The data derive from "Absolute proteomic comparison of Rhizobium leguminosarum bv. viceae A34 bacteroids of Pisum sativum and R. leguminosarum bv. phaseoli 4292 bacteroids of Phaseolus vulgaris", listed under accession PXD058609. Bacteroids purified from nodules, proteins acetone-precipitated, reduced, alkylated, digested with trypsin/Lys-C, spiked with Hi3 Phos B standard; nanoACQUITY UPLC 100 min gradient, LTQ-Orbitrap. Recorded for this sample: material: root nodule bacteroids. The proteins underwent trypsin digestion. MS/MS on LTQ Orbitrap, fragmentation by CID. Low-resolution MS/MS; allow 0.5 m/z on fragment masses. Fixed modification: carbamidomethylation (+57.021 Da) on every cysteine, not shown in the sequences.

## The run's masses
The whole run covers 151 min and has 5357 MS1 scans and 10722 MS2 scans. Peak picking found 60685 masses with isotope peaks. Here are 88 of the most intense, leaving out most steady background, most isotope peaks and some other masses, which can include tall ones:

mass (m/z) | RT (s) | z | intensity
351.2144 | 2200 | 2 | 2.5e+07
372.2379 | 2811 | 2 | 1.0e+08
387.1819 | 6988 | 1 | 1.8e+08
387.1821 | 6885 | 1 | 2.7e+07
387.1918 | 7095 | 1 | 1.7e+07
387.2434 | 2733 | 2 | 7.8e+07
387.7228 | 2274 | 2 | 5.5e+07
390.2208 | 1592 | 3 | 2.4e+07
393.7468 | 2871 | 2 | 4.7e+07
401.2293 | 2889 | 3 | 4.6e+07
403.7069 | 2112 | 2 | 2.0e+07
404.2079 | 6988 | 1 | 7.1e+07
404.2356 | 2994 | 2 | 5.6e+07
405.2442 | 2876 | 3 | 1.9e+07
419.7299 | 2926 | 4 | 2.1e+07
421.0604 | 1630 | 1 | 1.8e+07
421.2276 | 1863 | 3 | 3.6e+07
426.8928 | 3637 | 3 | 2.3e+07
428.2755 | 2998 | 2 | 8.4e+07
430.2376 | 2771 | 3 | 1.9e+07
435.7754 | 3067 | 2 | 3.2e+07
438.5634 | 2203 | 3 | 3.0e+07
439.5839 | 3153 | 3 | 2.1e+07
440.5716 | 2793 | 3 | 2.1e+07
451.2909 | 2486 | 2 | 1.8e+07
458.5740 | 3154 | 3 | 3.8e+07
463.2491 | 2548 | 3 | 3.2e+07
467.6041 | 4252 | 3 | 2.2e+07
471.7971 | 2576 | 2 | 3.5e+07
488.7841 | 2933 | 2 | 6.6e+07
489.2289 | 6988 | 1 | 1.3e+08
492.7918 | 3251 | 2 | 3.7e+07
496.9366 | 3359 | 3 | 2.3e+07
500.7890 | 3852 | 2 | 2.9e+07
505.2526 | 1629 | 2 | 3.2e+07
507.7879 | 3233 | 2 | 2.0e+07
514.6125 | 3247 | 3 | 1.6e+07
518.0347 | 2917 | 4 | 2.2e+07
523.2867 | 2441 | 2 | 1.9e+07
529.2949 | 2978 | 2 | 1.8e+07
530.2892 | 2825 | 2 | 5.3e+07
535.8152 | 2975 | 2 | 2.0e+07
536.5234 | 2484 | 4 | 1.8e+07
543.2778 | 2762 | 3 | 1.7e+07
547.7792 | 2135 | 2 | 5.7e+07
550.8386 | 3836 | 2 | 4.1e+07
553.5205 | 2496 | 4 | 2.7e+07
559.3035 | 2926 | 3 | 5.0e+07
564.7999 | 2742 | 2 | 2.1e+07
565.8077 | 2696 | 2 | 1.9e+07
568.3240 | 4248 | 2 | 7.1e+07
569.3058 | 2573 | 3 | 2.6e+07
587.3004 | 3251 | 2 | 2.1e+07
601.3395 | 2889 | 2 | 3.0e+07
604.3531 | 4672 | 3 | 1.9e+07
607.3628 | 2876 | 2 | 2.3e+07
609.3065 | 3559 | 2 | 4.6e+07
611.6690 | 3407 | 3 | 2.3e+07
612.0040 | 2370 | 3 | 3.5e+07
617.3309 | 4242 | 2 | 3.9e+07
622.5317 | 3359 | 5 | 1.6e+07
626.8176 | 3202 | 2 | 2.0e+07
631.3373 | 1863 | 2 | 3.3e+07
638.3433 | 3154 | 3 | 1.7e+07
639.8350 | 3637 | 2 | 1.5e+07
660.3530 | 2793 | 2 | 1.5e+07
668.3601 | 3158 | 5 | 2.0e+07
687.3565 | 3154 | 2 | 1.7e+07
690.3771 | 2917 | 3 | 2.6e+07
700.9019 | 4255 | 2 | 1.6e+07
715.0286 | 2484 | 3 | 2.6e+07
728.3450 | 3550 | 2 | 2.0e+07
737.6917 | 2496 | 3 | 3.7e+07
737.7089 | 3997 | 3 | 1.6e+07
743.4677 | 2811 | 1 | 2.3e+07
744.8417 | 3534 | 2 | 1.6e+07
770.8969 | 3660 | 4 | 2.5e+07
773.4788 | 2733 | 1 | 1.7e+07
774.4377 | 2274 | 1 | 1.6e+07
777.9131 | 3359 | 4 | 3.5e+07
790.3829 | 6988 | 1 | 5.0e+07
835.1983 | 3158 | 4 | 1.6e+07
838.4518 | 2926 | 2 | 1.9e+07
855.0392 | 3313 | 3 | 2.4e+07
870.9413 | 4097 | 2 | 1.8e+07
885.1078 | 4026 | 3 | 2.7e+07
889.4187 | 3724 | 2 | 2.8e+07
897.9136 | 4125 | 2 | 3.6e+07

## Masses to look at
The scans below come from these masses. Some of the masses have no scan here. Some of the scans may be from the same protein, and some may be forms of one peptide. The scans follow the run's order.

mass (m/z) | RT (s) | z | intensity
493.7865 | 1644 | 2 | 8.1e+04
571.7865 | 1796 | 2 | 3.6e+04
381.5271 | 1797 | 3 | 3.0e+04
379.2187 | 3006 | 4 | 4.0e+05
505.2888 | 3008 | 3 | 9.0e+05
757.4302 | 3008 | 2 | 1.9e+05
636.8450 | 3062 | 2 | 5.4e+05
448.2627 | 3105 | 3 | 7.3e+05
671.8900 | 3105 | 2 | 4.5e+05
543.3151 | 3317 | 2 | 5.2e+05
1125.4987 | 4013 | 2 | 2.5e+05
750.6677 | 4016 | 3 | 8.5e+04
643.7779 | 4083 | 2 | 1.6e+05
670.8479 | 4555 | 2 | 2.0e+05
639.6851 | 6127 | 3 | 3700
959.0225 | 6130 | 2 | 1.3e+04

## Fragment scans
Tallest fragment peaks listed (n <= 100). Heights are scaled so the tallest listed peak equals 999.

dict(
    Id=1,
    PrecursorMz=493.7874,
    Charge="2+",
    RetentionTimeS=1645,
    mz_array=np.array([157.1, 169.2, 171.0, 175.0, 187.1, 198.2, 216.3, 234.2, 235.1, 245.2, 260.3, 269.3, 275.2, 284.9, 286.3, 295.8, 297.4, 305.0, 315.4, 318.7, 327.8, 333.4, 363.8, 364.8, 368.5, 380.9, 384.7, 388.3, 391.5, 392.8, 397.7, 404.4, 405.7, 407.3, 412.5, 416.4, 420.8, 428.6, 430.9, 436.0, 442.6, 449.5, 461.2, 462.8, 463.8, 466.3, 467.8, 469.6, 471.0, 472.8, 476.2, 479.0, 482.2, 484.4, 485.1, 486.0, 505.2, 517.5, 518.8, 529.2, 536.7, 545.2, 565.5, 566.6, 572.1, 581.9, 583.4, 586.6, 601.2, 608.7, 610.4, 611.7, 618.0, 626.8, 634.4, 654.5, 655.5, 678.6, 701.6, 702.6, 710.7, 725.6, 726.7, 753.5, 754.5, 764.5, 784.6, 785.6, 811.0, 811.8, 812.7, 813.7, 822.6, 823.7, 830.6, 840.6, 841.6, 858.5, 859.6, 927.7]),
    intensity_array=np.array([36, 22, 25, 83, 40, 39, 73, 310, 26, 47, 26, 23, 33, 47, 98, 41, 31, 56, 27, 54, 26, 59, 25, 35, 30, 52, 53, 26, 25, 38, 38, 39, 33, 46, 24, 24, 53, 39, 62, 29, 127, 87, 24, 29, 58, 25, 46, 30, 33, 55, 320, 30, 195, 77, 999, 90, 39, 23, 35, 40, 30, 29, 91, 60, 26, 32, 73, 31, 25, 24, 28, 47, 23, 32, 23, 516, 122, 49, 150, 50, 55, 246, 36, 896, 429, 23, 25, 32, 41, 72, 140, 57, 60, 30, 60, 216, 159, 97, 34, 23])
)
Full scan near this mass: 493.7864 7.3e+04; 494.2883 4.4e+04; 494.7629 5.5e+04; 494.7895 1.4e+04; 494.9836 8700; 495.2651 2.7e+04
Rank 1: REPVTAVSK
Posterior probability: 99%
Alternatives: none
From: D-hydantoinase/dihydropyrimidinase (DLJ82_1945, A0A2Z4YHE5)
Ion assignments: 216.3 is y2-H2O | 234.2 is y2 | 269.3 is b2-NH3 | 286.3 is b2 | 485.1 is p-H2O 2+ | 565.5 is b5-H2O | 583.4 is b5 | 654.5 is b6 | 655.5 is b6 iso1 | 701.6 is y7 | 702.6 is y7 iso1 | 725.6 is a7 | 753.5 is b7 | 754.5 is b7 iso1 | 822.6 is b8-H2O | 823.7 is b8-H2O iso1 | 830.6 is y8 | 840.6 is b8

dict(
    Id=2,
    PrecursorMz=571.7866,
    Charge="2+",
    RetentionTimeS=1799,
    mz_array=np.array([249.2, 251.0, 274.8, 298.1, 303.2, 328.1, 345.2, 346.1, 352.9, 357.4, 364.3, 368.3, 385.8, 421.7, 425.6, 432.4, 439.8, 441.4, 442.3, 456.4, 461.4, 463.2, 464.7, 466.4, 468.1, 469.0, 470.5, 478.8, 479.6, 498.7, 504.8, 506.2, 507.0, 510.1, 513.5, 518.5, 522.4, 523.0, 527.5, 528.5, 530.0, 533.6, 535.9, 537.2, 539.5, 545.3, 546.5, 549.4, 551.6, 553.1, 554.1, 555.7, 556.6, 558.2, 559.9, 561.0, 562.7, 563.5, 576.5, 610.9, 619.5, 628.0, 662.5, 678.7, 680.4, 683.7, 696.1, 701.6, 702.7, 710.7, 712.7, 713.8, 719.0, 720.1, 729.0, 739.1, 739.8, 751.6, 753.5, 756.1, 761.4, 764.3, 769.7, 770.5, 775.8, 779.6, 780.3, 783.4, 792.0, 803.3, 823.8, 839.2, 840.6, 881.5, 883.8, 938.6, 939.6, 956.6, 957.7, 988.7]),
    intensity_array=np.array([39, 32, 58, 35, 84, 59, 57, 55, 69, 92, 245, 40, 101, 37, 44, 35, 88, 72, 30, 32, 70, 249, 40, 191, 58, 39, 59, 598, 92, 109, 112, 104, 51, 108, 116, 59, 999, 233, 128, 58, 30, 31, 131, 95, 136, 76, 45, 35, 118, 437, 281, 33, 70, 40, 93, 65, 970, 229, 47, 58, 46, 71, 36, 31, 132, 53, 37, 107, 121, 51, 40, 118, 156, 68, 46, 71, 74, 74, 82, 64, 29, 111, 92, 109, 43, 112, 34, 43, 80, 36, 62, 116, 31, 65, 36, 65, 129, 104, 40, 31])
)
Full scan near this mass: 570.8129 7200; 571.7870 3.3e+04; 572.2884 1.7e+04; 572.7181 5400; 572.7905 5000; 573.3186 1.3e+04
Rank 1: VSGEGHIVCGK
Posterior probability: 99%
Alternatives: none
From: L-threonine 3-dehydrogenase (tdh, B5ZXE7)
Ion assignments: 357.4 is y6 2+ | 364.3 is y3 | 385.8 is y7 2+ | 463.2 is y4 | 478.8 is y9 2+ | 522.4 is y10 2+ | 549.4 is b6-H2O | 562.7 is p-H2O 2+ | 576.5 is y5 | 662.5 is b7-H2O | 680.4 is b7 | 753.5 is y7-NH3 | 761.4 is b8-H2O | 770.5 is y7 | 779.6 is b8 | 881.5 is y8-H2O | 938.6 is y9-H2O | 939.6 is b9 | 956.6 is y9 | 957.7 is y9 iso1

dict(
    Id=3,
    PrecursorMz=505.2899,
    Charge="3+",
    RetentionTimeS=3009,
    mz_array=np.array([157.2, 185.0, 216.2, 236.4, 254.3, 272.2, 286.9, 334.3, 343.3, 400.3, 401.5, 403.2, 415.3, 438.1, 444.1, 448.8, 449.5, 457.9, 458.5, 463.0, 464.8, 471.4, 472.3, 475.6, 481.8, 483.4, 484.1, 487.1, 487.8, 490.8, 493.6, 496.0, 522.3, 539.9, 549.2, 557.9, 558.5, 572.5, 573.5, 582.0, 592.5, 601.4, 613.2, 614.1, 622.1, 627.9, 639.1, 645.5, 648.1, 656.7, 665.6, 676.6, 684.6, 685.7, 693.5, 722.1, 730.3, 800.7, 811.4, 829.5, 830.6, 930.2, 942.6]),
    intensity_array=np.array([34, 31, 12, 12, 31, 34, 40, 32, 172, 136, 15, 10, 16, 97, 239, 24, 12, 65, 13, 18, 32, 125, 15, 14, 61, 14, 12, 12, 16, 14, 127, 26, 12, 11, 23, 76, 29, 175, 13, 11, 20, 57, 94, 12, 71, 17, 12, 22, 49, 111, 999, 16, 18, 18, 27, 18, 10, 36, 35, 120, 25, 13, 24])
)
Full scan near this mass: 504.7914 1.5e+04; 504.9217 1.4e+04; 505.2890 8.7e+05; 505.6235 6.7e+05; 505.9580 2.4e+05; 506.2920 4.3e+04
Rank 1: ALSQWKDITAPRK
Posterior probability: 99%
Alternatives: none
From: D-hydantoinase/dihydropyrimidinase (DLJ82_1945, A0A2Z4YHE5)
Ion assignments: 157.2 is a2 | 254.3 is b3-H2O | 272.2 is b3 | 286.9 is y5 2+ | 334.3 is y6-H2O 2+ | 343.3 is y6 2+ | 400.3 is y3 or b4 | 438.1 is y11-H2O 3+ | 444.1 is y11 3+ | 464.8 is y8 2+ | 471.4 is y4 | 472.3 is y4 iso1 | 572.5 is y5 | 573.5 is y5 iso1 | 613.2 is y10-H2O 2+ | 622.1 is y10 2+ | 656.7 is y11-H2O 2+ | 665.6 is y11 2+ | 800.7 is y7 | 811.4 is b7-H2O | 829.5 is b7 | 830.6 is b7 iso1 | 942.6 is b8

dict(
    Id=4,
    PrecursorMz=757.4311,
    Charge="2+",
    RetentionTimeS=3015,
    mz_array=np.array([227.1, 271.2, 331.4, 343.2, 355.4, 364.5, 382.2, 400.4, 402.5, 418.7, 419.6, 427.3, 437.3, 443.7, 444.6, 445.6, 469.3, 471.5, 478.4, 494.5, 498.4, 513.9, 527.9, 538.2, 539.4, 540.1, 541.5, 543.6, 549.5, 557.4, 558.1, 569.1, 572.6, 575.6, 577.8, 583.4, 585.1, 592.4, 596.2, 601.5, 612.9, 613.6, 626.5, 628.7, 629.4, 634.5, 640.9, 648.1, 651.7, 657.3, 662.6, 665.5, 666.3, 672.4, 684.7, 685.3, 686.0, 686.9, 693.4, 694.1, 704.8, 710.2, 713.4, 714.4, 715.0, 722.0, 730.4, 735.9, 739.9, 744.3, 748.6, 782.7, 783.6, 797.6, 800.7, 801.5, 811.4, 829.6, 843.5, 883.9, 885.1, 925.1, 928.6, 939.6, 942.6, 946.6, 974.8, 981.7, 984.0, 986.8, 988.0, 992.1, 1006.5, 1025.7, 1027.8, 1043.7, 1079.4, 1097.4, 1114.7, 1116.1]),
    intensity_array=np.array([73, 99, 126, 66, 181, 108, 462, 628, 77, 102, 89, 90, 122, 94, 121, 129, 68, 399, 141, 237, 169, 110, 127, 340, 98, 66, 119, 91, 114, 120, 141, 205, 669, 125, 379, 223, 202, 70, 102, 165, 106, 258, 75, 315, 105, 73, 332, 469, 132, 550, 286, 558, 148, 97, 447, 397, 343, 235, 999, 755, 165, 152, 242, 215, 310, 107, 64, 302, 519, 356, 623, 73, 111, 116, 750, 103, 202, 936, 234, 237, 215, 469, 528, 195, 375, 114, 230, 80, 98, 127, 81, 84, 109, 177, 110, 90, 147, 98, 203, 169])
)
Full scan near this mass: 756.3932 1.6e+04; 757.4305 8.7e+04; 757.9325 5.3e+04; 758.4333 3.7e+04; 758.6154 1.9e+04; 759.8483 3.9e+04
The same neutral mass as scan 3, at another charge and at about the same time. Recurring here: that scan's b7, b8, y4, y5, y6 2+, y7 and y11 2+.
Rank 1: ALSQWKDITAPRK
Posterior probability: 99%
Alternatives: none
From: D-hydantoinase/dihydropyrimidinase (DLJ82_1945, A0A2Z4YHE5)
Ion assignments: 343.2 is y6 2+ | 382.2 is b4-H2O or y3-H2O | 400.4 is y3 or b4 | 471.5 is y4 | 558.1 is y9 2+ or b10 2+ | 572.6 is y5 | 665.5 is y11 2+ | 684.7 is b12 2+ | 685.3 is y6 | 722.0 is y12 2+ | 748.6 is p-H2O 2+ | 782.7 is y7-H2O | 800.7 is y7 | 801.5 is y7 iso1 | 811.4 is b7-H2O | 829.6 is b7 | 928.6 is y8 | 942.6 is b8 | 1025.7 is b9-H2O | 1043.7 is b9 | 1114.7 is y9 or b10

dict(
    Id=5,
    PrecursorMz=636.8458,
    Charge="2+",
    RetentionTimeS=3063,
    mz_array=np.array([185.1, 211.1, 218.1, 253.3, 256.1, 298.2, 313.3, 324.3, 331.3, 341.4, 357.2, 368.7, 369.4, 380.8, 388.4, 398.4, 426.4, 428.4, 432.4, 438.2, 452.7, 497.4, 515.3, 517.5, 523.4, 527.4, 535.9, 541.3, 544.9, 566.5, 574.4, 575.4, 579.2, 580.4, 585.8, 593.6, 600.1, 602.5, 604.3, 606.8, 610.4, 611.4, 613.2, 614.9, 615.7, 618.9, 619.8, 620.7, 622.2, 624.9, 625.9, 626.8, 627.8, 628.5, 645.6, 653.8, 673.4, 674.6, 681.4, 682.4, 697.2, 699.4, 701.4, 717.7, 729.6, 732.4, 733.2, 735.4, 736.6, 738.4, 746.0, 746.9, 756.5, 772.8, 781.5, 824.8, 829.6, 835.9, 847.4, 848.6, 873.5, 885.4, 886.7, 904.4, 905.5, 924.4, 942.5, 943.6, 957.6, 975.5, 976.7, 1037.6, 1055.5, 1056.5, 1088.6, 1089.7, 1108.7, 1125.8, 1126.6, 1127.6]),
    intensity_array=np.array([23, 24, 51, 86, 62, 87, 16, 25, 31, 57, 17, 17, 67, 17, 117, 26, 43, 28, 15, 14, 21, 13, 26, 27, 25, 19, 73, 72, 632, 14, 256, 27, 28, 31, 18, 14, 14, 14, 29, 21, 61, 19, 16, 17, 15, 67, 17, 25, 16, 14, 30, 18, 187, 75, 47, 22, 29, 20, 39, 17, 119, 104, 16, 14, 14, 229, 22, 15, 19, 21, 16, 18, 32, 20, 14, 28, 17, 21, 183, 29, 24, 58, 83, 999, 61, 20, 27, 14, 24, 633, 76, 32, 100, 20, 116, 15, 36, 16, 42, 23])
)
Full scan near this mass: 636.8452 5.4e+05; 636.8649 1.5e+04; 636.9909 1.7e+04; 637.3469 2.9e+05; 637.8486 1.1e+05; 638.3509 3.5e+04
Rank 1: LAIAGDSAGEGLAK
Posterior probability: 99%
Alternatives: none
From: Ribose-5-phosphate isomerase (BA011_24695, A0A1B1CGY3)
Ion assignments: 185.1 is b2 | 218.1 is y2 | 298.2 is b3 | 331.3 is y3 | 341.4 is a4 | 369.4 is b4 | 388.4 is y4 | 452.7 is y10 2+ | 523.4 is b6-H2O | 541.3 is b6 | 544.9 is y12 2+ | 574.4 is y6 | 575.4 is y6 iso1 | 580.4 is y13 2+ | 627.8 is p-H2O 2+ | 681.4 is b8-H2O | 682.4 is b8-H2O iso1 | 699.4 is b8 | 732.4 is y8 | 733.2 is y8 iso1 | 738.4 is b9-H2O | 756.5 is b9 | 847.4 is y9 | 848.6 is y9 iso1 | 885.4 is b10 | 904.4 is y10 | 905.5 is y10 iso1 | 942.5 is b11 | 943.6 is b11 iso1 | 975.5 is y11 | 976.7 is y11 iso1 | 1037.6 is b12-H2O | 1055.5 is b12 | 1056.5 is b12 iso1 | 1088.6 is y12 | 1089.7 is y12 iso1 | 1126.6 is b13 | 1127.6 is b13 iso1

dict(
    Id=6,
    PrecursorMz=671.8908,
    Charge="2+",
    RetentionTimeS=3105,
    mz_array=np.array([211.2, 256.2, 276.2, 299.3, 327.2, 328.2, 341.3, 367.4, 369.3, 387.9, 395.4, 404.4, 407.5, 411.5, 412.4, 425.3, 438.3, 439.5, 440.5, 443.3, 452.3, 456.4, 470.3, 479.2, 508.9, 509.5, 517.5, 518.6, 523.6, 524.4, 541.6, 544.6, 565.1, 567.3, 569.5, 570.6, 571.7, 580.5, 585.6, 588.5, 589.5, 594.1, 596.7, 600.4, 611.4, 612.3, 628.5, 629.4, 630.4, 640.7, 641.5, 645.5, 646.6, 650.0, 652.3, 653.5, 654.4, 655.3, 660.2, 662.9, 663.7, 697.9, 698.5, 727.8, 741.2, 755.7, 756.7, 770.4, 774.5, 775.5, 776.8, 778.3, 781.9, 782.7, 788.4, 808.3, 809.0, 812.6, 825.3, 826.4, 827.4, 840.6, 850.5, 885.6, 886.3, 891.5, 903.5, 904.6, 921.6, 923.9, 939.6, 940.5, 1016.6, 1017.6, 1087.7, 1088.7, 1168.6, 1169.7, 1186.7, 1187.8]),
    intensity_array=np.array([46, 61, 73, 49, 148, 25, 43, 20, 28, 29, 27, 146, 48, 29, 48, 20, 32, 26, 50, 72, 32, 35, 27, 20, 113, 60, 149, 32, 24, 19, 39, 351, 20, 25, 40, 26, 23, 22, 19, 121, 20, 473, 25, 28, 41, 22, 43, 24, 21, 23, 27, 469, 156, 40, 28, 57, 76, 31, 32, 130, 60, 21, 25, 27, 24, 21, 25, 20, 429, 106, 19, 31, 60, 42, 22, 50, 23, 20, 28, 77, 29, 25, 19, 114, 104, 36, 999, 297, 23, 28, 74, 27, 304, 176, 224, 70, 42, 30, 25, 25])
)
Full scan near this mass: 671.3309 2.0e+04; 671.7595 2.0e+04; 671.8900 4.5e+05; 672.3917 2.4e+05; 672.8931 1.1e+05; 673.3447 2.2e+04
Rank 1: GVVAIEEGAIKTR
Posterior probability: 99%
Alternatives: none
From: D-hydantoinase/dihydropyrimidinase (DLJ82_1945, A0A2Z4YHE5)
Ion assignments: 256.2 is b3 | 276.2 is y2 | 299.3 is a4 | 327.2 is b4 | 404.4 is y3 | 412.4 is a5 | 440.5 is b5 | 508.9 is y9 2+ | 517.5 is y4 | 518.6 is y4 iso1 | 544.6 is y10 2+ | 569.5 is b6 | 588.5 is y5 | 589.5 is y5 iso1 | 594.1 is y11 2+ | 645.5 is y6 | 646.6 is y6 iso1 | 662.9 is p-H2O 2+ | 698.5 is b7 | 774.5 is y7 | 775.5 is y7 iso1 | 885.6 is y8-H2O | 903.5 is y8 | 904.6 is y8 iso1 | 921.6 is b10-H2O | 939.6 is b10 | 940.5 is b10 iso1 | 1016.6 is y9 | 1017.6 is y9 iso1 | 1087.7 is y10 | 1088.7 is y10 iso1 | 1186.7 is y11

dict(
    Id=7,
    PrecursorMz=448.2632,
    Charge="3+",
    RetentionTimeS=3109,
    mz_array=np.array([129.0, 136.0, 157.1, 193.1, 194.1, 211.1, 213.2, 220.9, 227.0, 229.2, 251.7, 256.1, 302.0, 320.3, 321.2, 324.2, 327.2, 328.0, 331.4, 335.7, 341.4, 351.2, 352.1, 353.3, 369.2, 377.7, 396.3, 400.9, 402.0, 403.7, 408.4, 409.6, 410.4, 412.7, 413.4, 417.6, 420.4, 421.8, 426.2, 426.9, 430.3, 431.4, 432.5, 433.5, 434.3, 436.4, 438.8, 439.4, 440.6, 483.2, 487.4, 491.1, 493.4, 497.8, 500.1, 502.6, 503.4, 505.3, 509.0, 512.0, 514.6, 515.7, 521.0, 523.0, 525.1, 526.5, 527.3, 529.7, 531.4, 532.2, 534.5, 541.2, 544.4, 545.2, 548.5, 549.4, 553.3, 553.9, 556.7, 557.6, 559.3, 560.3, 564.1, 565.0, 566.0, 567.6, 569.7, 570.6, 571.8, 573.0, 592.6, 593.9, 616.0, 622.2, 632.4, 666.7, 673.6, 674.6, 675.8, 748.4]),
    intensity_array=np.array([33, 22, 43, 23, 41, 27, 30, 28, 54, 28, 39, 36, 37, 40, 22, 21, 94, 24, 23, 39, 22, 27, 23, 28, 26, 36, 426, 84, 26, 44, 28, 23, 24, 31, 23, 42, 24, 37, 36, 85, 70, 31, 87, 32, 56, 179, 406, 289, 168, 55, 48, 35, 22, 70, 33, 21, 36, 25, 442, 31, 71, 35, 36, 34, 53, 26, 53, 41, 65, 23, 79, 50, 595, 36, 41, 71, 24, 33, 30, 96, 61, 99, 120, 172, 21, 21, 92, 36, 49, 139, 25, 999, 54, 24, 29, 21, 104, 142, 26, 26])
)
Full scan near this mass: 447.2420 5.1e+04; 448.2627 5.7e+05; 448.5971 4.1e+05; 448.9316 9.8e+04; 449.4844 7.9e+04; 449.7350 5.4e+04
The same neutral mass as scan 6, at another charge and at about the same time. Recurring here: that scan's b4, b6, y9 2+, y10 2+ and y11 2+.
Rank 1: GVVAIEEGAIKTR
Posterior probability: 90%
Alternatives: none
From: D-hydantoinase/dihydropyrimidinase (DLJ82_1945, A0A2Z4YHE5)
Ion assignments: 327.2 is b4 | 509.0 is y9 2+ | 544.4 is y10 2+ | 569.7 is b6 | 593.9 is y11 2+

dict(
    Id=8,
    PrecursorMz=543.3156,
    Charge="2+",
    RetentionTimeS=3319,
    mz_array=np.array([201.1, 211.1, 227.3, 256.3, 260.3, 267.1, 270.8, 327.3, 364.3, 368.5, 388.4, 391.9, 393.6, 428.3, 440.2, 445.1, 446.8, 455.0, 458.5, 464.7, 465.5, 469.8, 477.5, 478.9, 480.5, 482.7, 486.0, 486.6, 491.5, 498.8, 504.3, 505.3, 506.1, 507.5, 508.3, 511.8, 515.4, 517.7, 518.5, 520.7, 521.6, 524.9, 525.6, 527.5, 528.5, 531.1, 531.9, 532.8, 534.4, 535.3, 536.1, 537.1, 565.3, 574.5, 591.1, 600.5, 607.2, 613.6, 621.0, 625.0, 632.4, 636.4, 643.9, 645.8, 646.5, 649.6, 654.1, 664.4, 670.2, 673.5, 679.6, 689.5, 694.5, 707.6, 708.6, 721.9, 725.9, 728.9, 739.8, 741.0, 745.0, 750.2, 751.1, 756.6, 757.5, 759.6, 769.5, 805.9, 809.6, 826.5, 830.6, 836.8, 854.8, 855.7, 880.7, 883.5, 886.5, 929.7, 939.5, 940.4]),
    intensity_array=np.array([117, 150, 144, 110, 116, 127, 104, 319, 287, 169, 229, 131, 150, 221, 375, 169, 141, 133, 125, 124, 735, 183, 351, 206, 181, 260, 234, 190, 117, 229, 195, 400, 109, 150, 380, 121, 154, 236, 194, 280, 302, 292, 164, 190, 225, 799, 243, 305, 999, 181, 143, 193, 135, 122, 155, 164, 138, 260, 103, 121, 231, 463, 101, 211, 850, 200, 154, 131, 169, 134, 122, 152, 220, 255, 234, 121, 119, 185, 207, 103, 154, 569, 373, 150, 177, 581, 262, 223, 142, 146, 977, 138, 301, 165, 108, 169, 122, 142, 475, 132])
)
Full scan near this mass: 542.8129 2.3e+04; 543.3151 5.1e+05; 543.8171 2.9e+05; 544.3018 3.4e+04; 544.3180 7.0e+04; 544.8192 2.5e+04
Compared with scan 6, this peptide measures about 257.15 Da lighter. Shared peaks include scan 6's b3, b4, b5 and b10. Shifted by that mass: that scan's y4 to 260.3 (y2 here), y6 to 388.4 (y4 here), y8 to 646.5 (y6 here), y9 to 759.6 (y7 here), y10 to 830.6 (y8 here).
Rank 1: GVVAIEEGAIK
Posterior probability: 99%
Alternatives: none
From: D-hydantoinase/dihydropyrimidinase (DLJ82_1945, A0A2Z4YHE5)
Ion assignments: 256.3 is b3 | 260.3 is y2 | 327.3 is b4 | 388.4 is y4 | 440.2 is b5 | 465.5 is y9 2+ | 534.4 is p-H2O 2+ | 646.5 is y6 | 759.6 is y7 | 826.5 is b9 | 830.6 is y8 | 929.7 is y9 | 939.5 is b10 | 940.4 is b10 iso1

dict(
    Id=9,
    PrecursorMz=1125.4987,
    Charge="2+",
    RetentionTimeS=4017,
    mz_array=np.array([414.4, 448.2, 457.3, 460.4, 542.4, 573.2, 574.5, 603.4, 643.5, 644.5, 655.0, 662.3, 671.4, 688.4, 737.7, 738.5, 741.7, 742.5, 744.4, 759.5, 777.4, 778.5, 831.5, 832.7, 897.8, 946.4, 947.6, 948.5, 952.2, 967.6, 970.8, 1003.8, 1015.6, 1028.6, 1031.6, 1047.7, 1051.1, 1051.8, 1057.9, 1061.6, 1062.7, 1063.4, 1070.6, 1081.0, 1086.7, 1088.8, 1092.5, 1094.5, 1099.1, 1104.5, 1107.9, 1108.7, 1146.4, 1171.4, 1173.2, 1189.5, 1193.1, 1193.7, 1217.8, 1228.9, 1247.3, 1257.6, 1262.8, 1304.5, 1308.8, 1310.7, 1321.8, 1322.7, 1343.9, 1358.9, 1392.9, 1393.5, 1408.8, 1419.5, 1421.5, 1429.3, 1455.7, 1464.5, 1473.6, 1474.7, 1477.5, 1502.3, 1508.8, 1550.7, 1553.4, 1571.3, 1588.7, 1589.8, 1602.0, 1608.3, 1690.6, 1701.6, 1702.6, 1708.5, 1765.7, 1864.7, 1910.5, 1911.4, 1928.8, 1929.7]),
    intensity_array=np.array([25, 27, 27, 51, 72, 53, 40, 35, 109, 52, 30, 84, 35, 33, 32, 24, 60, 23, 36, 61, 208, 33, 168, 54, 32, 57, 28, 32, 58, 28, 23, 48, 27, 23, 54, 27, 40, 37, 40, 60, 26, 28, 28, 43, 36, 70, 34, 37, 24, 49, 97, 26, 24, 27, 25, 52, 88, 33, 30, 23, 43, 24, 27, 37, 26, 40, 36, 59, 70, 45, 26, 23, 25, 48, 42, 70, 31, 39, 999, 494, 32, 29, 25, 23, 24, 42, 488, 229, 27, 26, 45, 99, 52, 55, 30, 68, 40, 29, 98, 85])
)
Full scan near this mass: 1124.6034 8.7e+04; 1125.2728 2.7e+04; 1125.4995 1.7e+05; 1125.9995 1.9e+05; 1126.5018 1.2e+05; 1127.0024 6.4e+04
Rank 1: ASVQYLDPEDADDSTTGYFR
Posterior probability: 99%
Alternatives: none
From: Porin (A4A59_17550, A0A154IIK9)
Ion assignments: 643.5 is y5 | 644.5 is y5 iso1 | 662.3 is b6 | 744.4 is y6 | 777.4 is b7 | 778.5 is b7 iso1 | 831.5 is y7 | 946.4 is y8 | 947.6 is y8 iso1 | 1061.6 is y9 | 1062.7 is y9 iso1 | 1189.5 is b11 | 1304.5 is b12 | 1419.5 is b13 | 1455.7 is y13-H2O | 1473.6 is y13 | 1474.7 is y13 iso1 | 1588.7 is y14 | 1589.8 is y14 iso1 | 1690.6 is b16-H2O | 1701.6 is y15 | 1702.6 is y15 iso1 | 1765.7 is b17 | 1864.7 is y16 | 1928.8 is b18 | 1929.7 is b18 iso1

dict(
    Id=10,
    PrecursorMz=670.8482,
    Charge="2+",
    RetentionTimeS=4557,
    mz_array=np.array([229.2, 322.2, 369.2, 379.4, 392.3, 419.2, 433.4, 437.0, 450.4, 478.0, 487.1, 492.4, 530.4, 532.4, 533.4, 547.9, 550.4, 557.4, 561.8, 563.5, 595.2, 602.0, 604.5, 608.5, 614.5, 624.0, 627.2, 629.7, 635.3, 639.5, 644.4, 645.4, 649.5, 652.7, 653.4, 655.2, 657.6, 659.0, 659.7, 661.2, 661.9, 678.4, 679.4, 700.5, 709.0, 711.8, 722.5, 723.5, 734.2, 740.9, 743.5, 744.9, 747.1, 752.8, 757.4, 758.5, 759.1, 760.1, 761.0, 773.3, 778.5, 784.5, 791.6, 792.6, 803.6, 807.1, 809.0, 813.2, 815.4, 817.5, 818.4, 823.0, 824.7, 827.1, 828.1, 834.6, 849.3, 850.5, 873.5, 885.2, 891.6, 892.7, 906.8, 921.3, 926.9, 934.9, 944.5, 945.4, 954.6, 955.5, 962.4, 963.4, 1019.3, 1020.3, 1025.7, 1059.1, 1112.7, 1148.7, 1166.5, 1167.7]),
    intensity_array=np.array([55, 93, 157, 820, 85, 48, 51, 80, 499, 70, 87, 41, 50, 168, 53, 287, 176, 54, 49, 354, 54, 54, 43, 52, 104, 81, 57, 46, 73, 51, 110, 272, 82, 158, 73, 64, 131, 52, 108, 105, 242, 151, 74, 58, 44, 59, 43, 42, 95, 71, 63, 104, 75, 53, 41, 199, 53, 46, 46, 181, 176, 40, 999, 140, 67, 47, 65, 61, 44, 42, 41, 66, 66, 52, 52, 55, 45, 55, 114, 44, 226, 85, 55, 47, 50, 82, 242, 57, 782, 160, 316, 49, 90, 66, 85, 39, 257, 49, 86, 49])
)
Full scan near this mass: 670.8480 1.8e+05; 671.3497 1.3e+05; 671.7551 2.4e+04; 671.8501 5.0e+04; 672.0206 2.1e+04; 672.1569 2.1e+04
Rank 1: LDSAYLDIAGFR
Posterior probability: 95%
Alternatives: none
From: Porin (A4A59_17550, A0A154IIK9)
Ion assignments: 229.2 is b2 | 322.2 is y2 | 369.2 is b4-H2O | 379.4 is y3 | 433.4 is y4-NH3 | 450.4 is y4 | 532.4 is b5-H2O | 550.4 is b5 | 563.5 is y5 | 614.5 is y11 2+ | 645.4 is b6-H2O | 661.9 is p-H2O 2+ | 678.4 is y6 | 679.4 is y6 iso1 | 778.5 is b7 | 791.6 is y7 | 792.6 is y7 iso1 | 891.6 is b8 | 892.7 is b8 iso1 | 954.6 is y8 | 955.5 is y8 iso1 | 1025.7 is y9 | 1112.7 is y10 | 1148.7 is b11-H2O

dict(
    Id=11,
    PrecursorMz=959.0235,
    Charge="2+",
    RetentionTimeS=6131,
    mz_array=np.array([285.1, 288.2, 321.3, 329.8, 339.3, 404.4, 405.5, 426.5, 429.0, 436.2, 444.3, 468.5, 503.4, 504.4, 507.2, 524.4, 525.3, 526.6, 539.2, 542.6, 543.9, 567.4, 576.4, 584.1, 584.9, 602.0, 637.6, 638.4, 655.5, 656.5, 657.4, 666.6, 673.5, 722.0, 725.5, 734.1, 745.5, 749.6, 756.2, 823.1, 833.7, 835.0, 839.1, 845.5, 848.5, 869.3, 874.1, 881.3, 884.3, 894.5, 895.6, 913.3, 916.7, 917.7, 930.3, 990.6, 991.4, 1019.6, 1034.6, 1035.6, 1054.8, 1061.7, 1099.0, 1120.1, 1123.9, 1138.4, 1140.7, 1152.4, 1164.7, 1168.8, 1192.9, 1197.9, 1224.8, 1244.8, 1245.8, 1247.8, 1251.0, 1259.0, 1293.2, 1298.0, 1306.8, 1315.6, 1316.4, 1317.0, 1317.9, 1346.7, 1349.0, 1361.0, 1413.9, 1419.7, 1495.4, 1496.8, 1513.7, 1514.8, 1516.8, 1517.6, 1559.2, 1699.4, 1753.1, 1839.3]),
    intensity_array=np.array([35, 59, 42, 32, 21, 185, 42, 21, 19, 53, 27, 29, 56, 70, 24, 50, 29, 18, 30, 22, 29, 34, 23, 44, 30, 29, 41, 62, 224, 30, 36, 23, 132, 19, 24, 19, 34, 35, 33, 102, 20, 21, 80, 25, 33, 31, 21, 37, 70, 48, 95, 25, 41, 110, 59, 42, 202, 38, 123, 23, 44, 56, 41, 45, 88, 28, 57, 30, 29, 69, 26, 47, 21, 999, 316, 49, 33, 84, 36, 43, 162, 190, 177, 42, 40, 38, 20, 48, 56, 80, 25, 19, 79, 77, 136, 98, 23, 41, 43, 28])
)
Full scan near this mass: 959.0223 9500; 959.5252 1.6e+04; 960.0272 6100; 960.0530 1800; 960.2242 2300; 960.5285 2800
Rank 1: TWISNAPIADVFVVWAK
Posterior probability: 99%
Alternatives: none
From: glutaryl-CoA dehydrogenase (ETF) (GGE16_005323, A0AAE2MP01)
Ion assignments: 288.2 is b2 | 404.4 is y3 | 405.5 is y3 iso1 | 503.4 is y4 | 655.5 is b6-H2O | 673.5 is b6 | 749.6 is y6 | 848.5 is y7 | 1034.6 is y9 | 1035.6 is y9 iso1 | 1168.8 is b11 | 1244.8 is y11 | 1245.8 is y11 iso1 | 1315.6 is b12 or y12 | 1496.8 is b14-NH3 | 1513.7 is b14 | 1514.8 is b14 iso1 | 1516.8 is y14 | 1517.6 is y14 iso1 | 1753.1 is b16-H2O

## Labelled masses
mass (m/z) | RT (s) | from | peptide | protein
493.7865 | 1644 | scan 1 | REPVTAVSK | D-hydantoinase/dihydropyrimidinase (A0A2Z4YHE5)
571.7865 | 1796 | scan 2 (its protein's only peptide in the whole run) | VSGEGHIVCGK | tdh (rests on one peptide)
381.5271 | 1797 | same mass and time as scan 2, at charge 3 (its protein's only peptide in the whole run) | VSGEGHIVCGK | tdh (rests on one peptide)
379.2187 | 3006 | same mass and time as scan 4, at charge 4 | ALSQWKDITAPRK | D-hydantoinase/dihydropyrimidinase (A0A2Z4YHE5)
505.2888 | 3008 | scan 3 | ALSQWKDITAPRK | D-hydantoinase/dihydropyrimidinase (A0A2Z4YHE5)
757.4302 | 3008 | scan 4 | ALSQWKDITAPRK | D-hydantoinase/dihydropyrimidinase (A0A2Z4YHE5)
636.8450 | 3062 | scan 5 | LAIAGDSAGEGLAK | Ribose-5-phosphate isomerase (A0A1B1CGY3)
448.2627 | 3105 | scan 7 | GVVAIEEGAIKTR | D-hydantoinase/dihydropyrimidinase (A0A2Z4YHE5)
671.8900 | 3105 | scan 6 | GVVAIEEGAIKTR | D-hydantoinase/dihydropyrimidinase (A0A2Z4YHE5)
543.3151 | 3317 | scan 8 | GVVAIEEGAIK | D-hydantoinase/dihydropyrimidinase (A0A2Z4YHE5)
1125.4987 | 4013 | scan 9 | ASVQYLDPEDADDSTTGYFR | Porin (A0A154IIK9)
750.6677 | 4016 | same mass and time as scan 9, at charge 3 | ASVQYLDPEDADDSTTGYFR | Porin (A0A154IIK9)
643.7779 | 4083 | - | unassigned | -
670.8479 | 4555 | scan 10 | LDSAYLDIAGFR | Porin (A0A154IIK9)
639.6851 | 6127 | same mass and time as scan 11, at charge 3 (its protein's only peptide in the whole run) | TWISNAPIADVFVVWAK | glutaryl-CoA dehydrogenase (ETF) (A0AAE2MP01) (rests on one peptide)
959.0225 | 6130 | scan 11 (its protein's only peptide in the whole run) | TWISNAPIADVFVVWAK | glutaryl-CoA dehydrogenase (ETF) (A0AAE2MP01) (rests on one peptide)

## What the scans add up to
- Scans 1, 3, 4, 6, 7 and 8: 4 peptides of D-hydantoinase/dihydropyrimidinase (DLJ82_1945, A0A2Z4YHE5). These scans cover residues 431-443 and 452-473 of its 484 residues.
- Scans 9 and 10: 2 peptides of Porin (A4A59_17550, A0A154IIK9). These scans cover residues 120-131 and 330-349 of its 354 residues.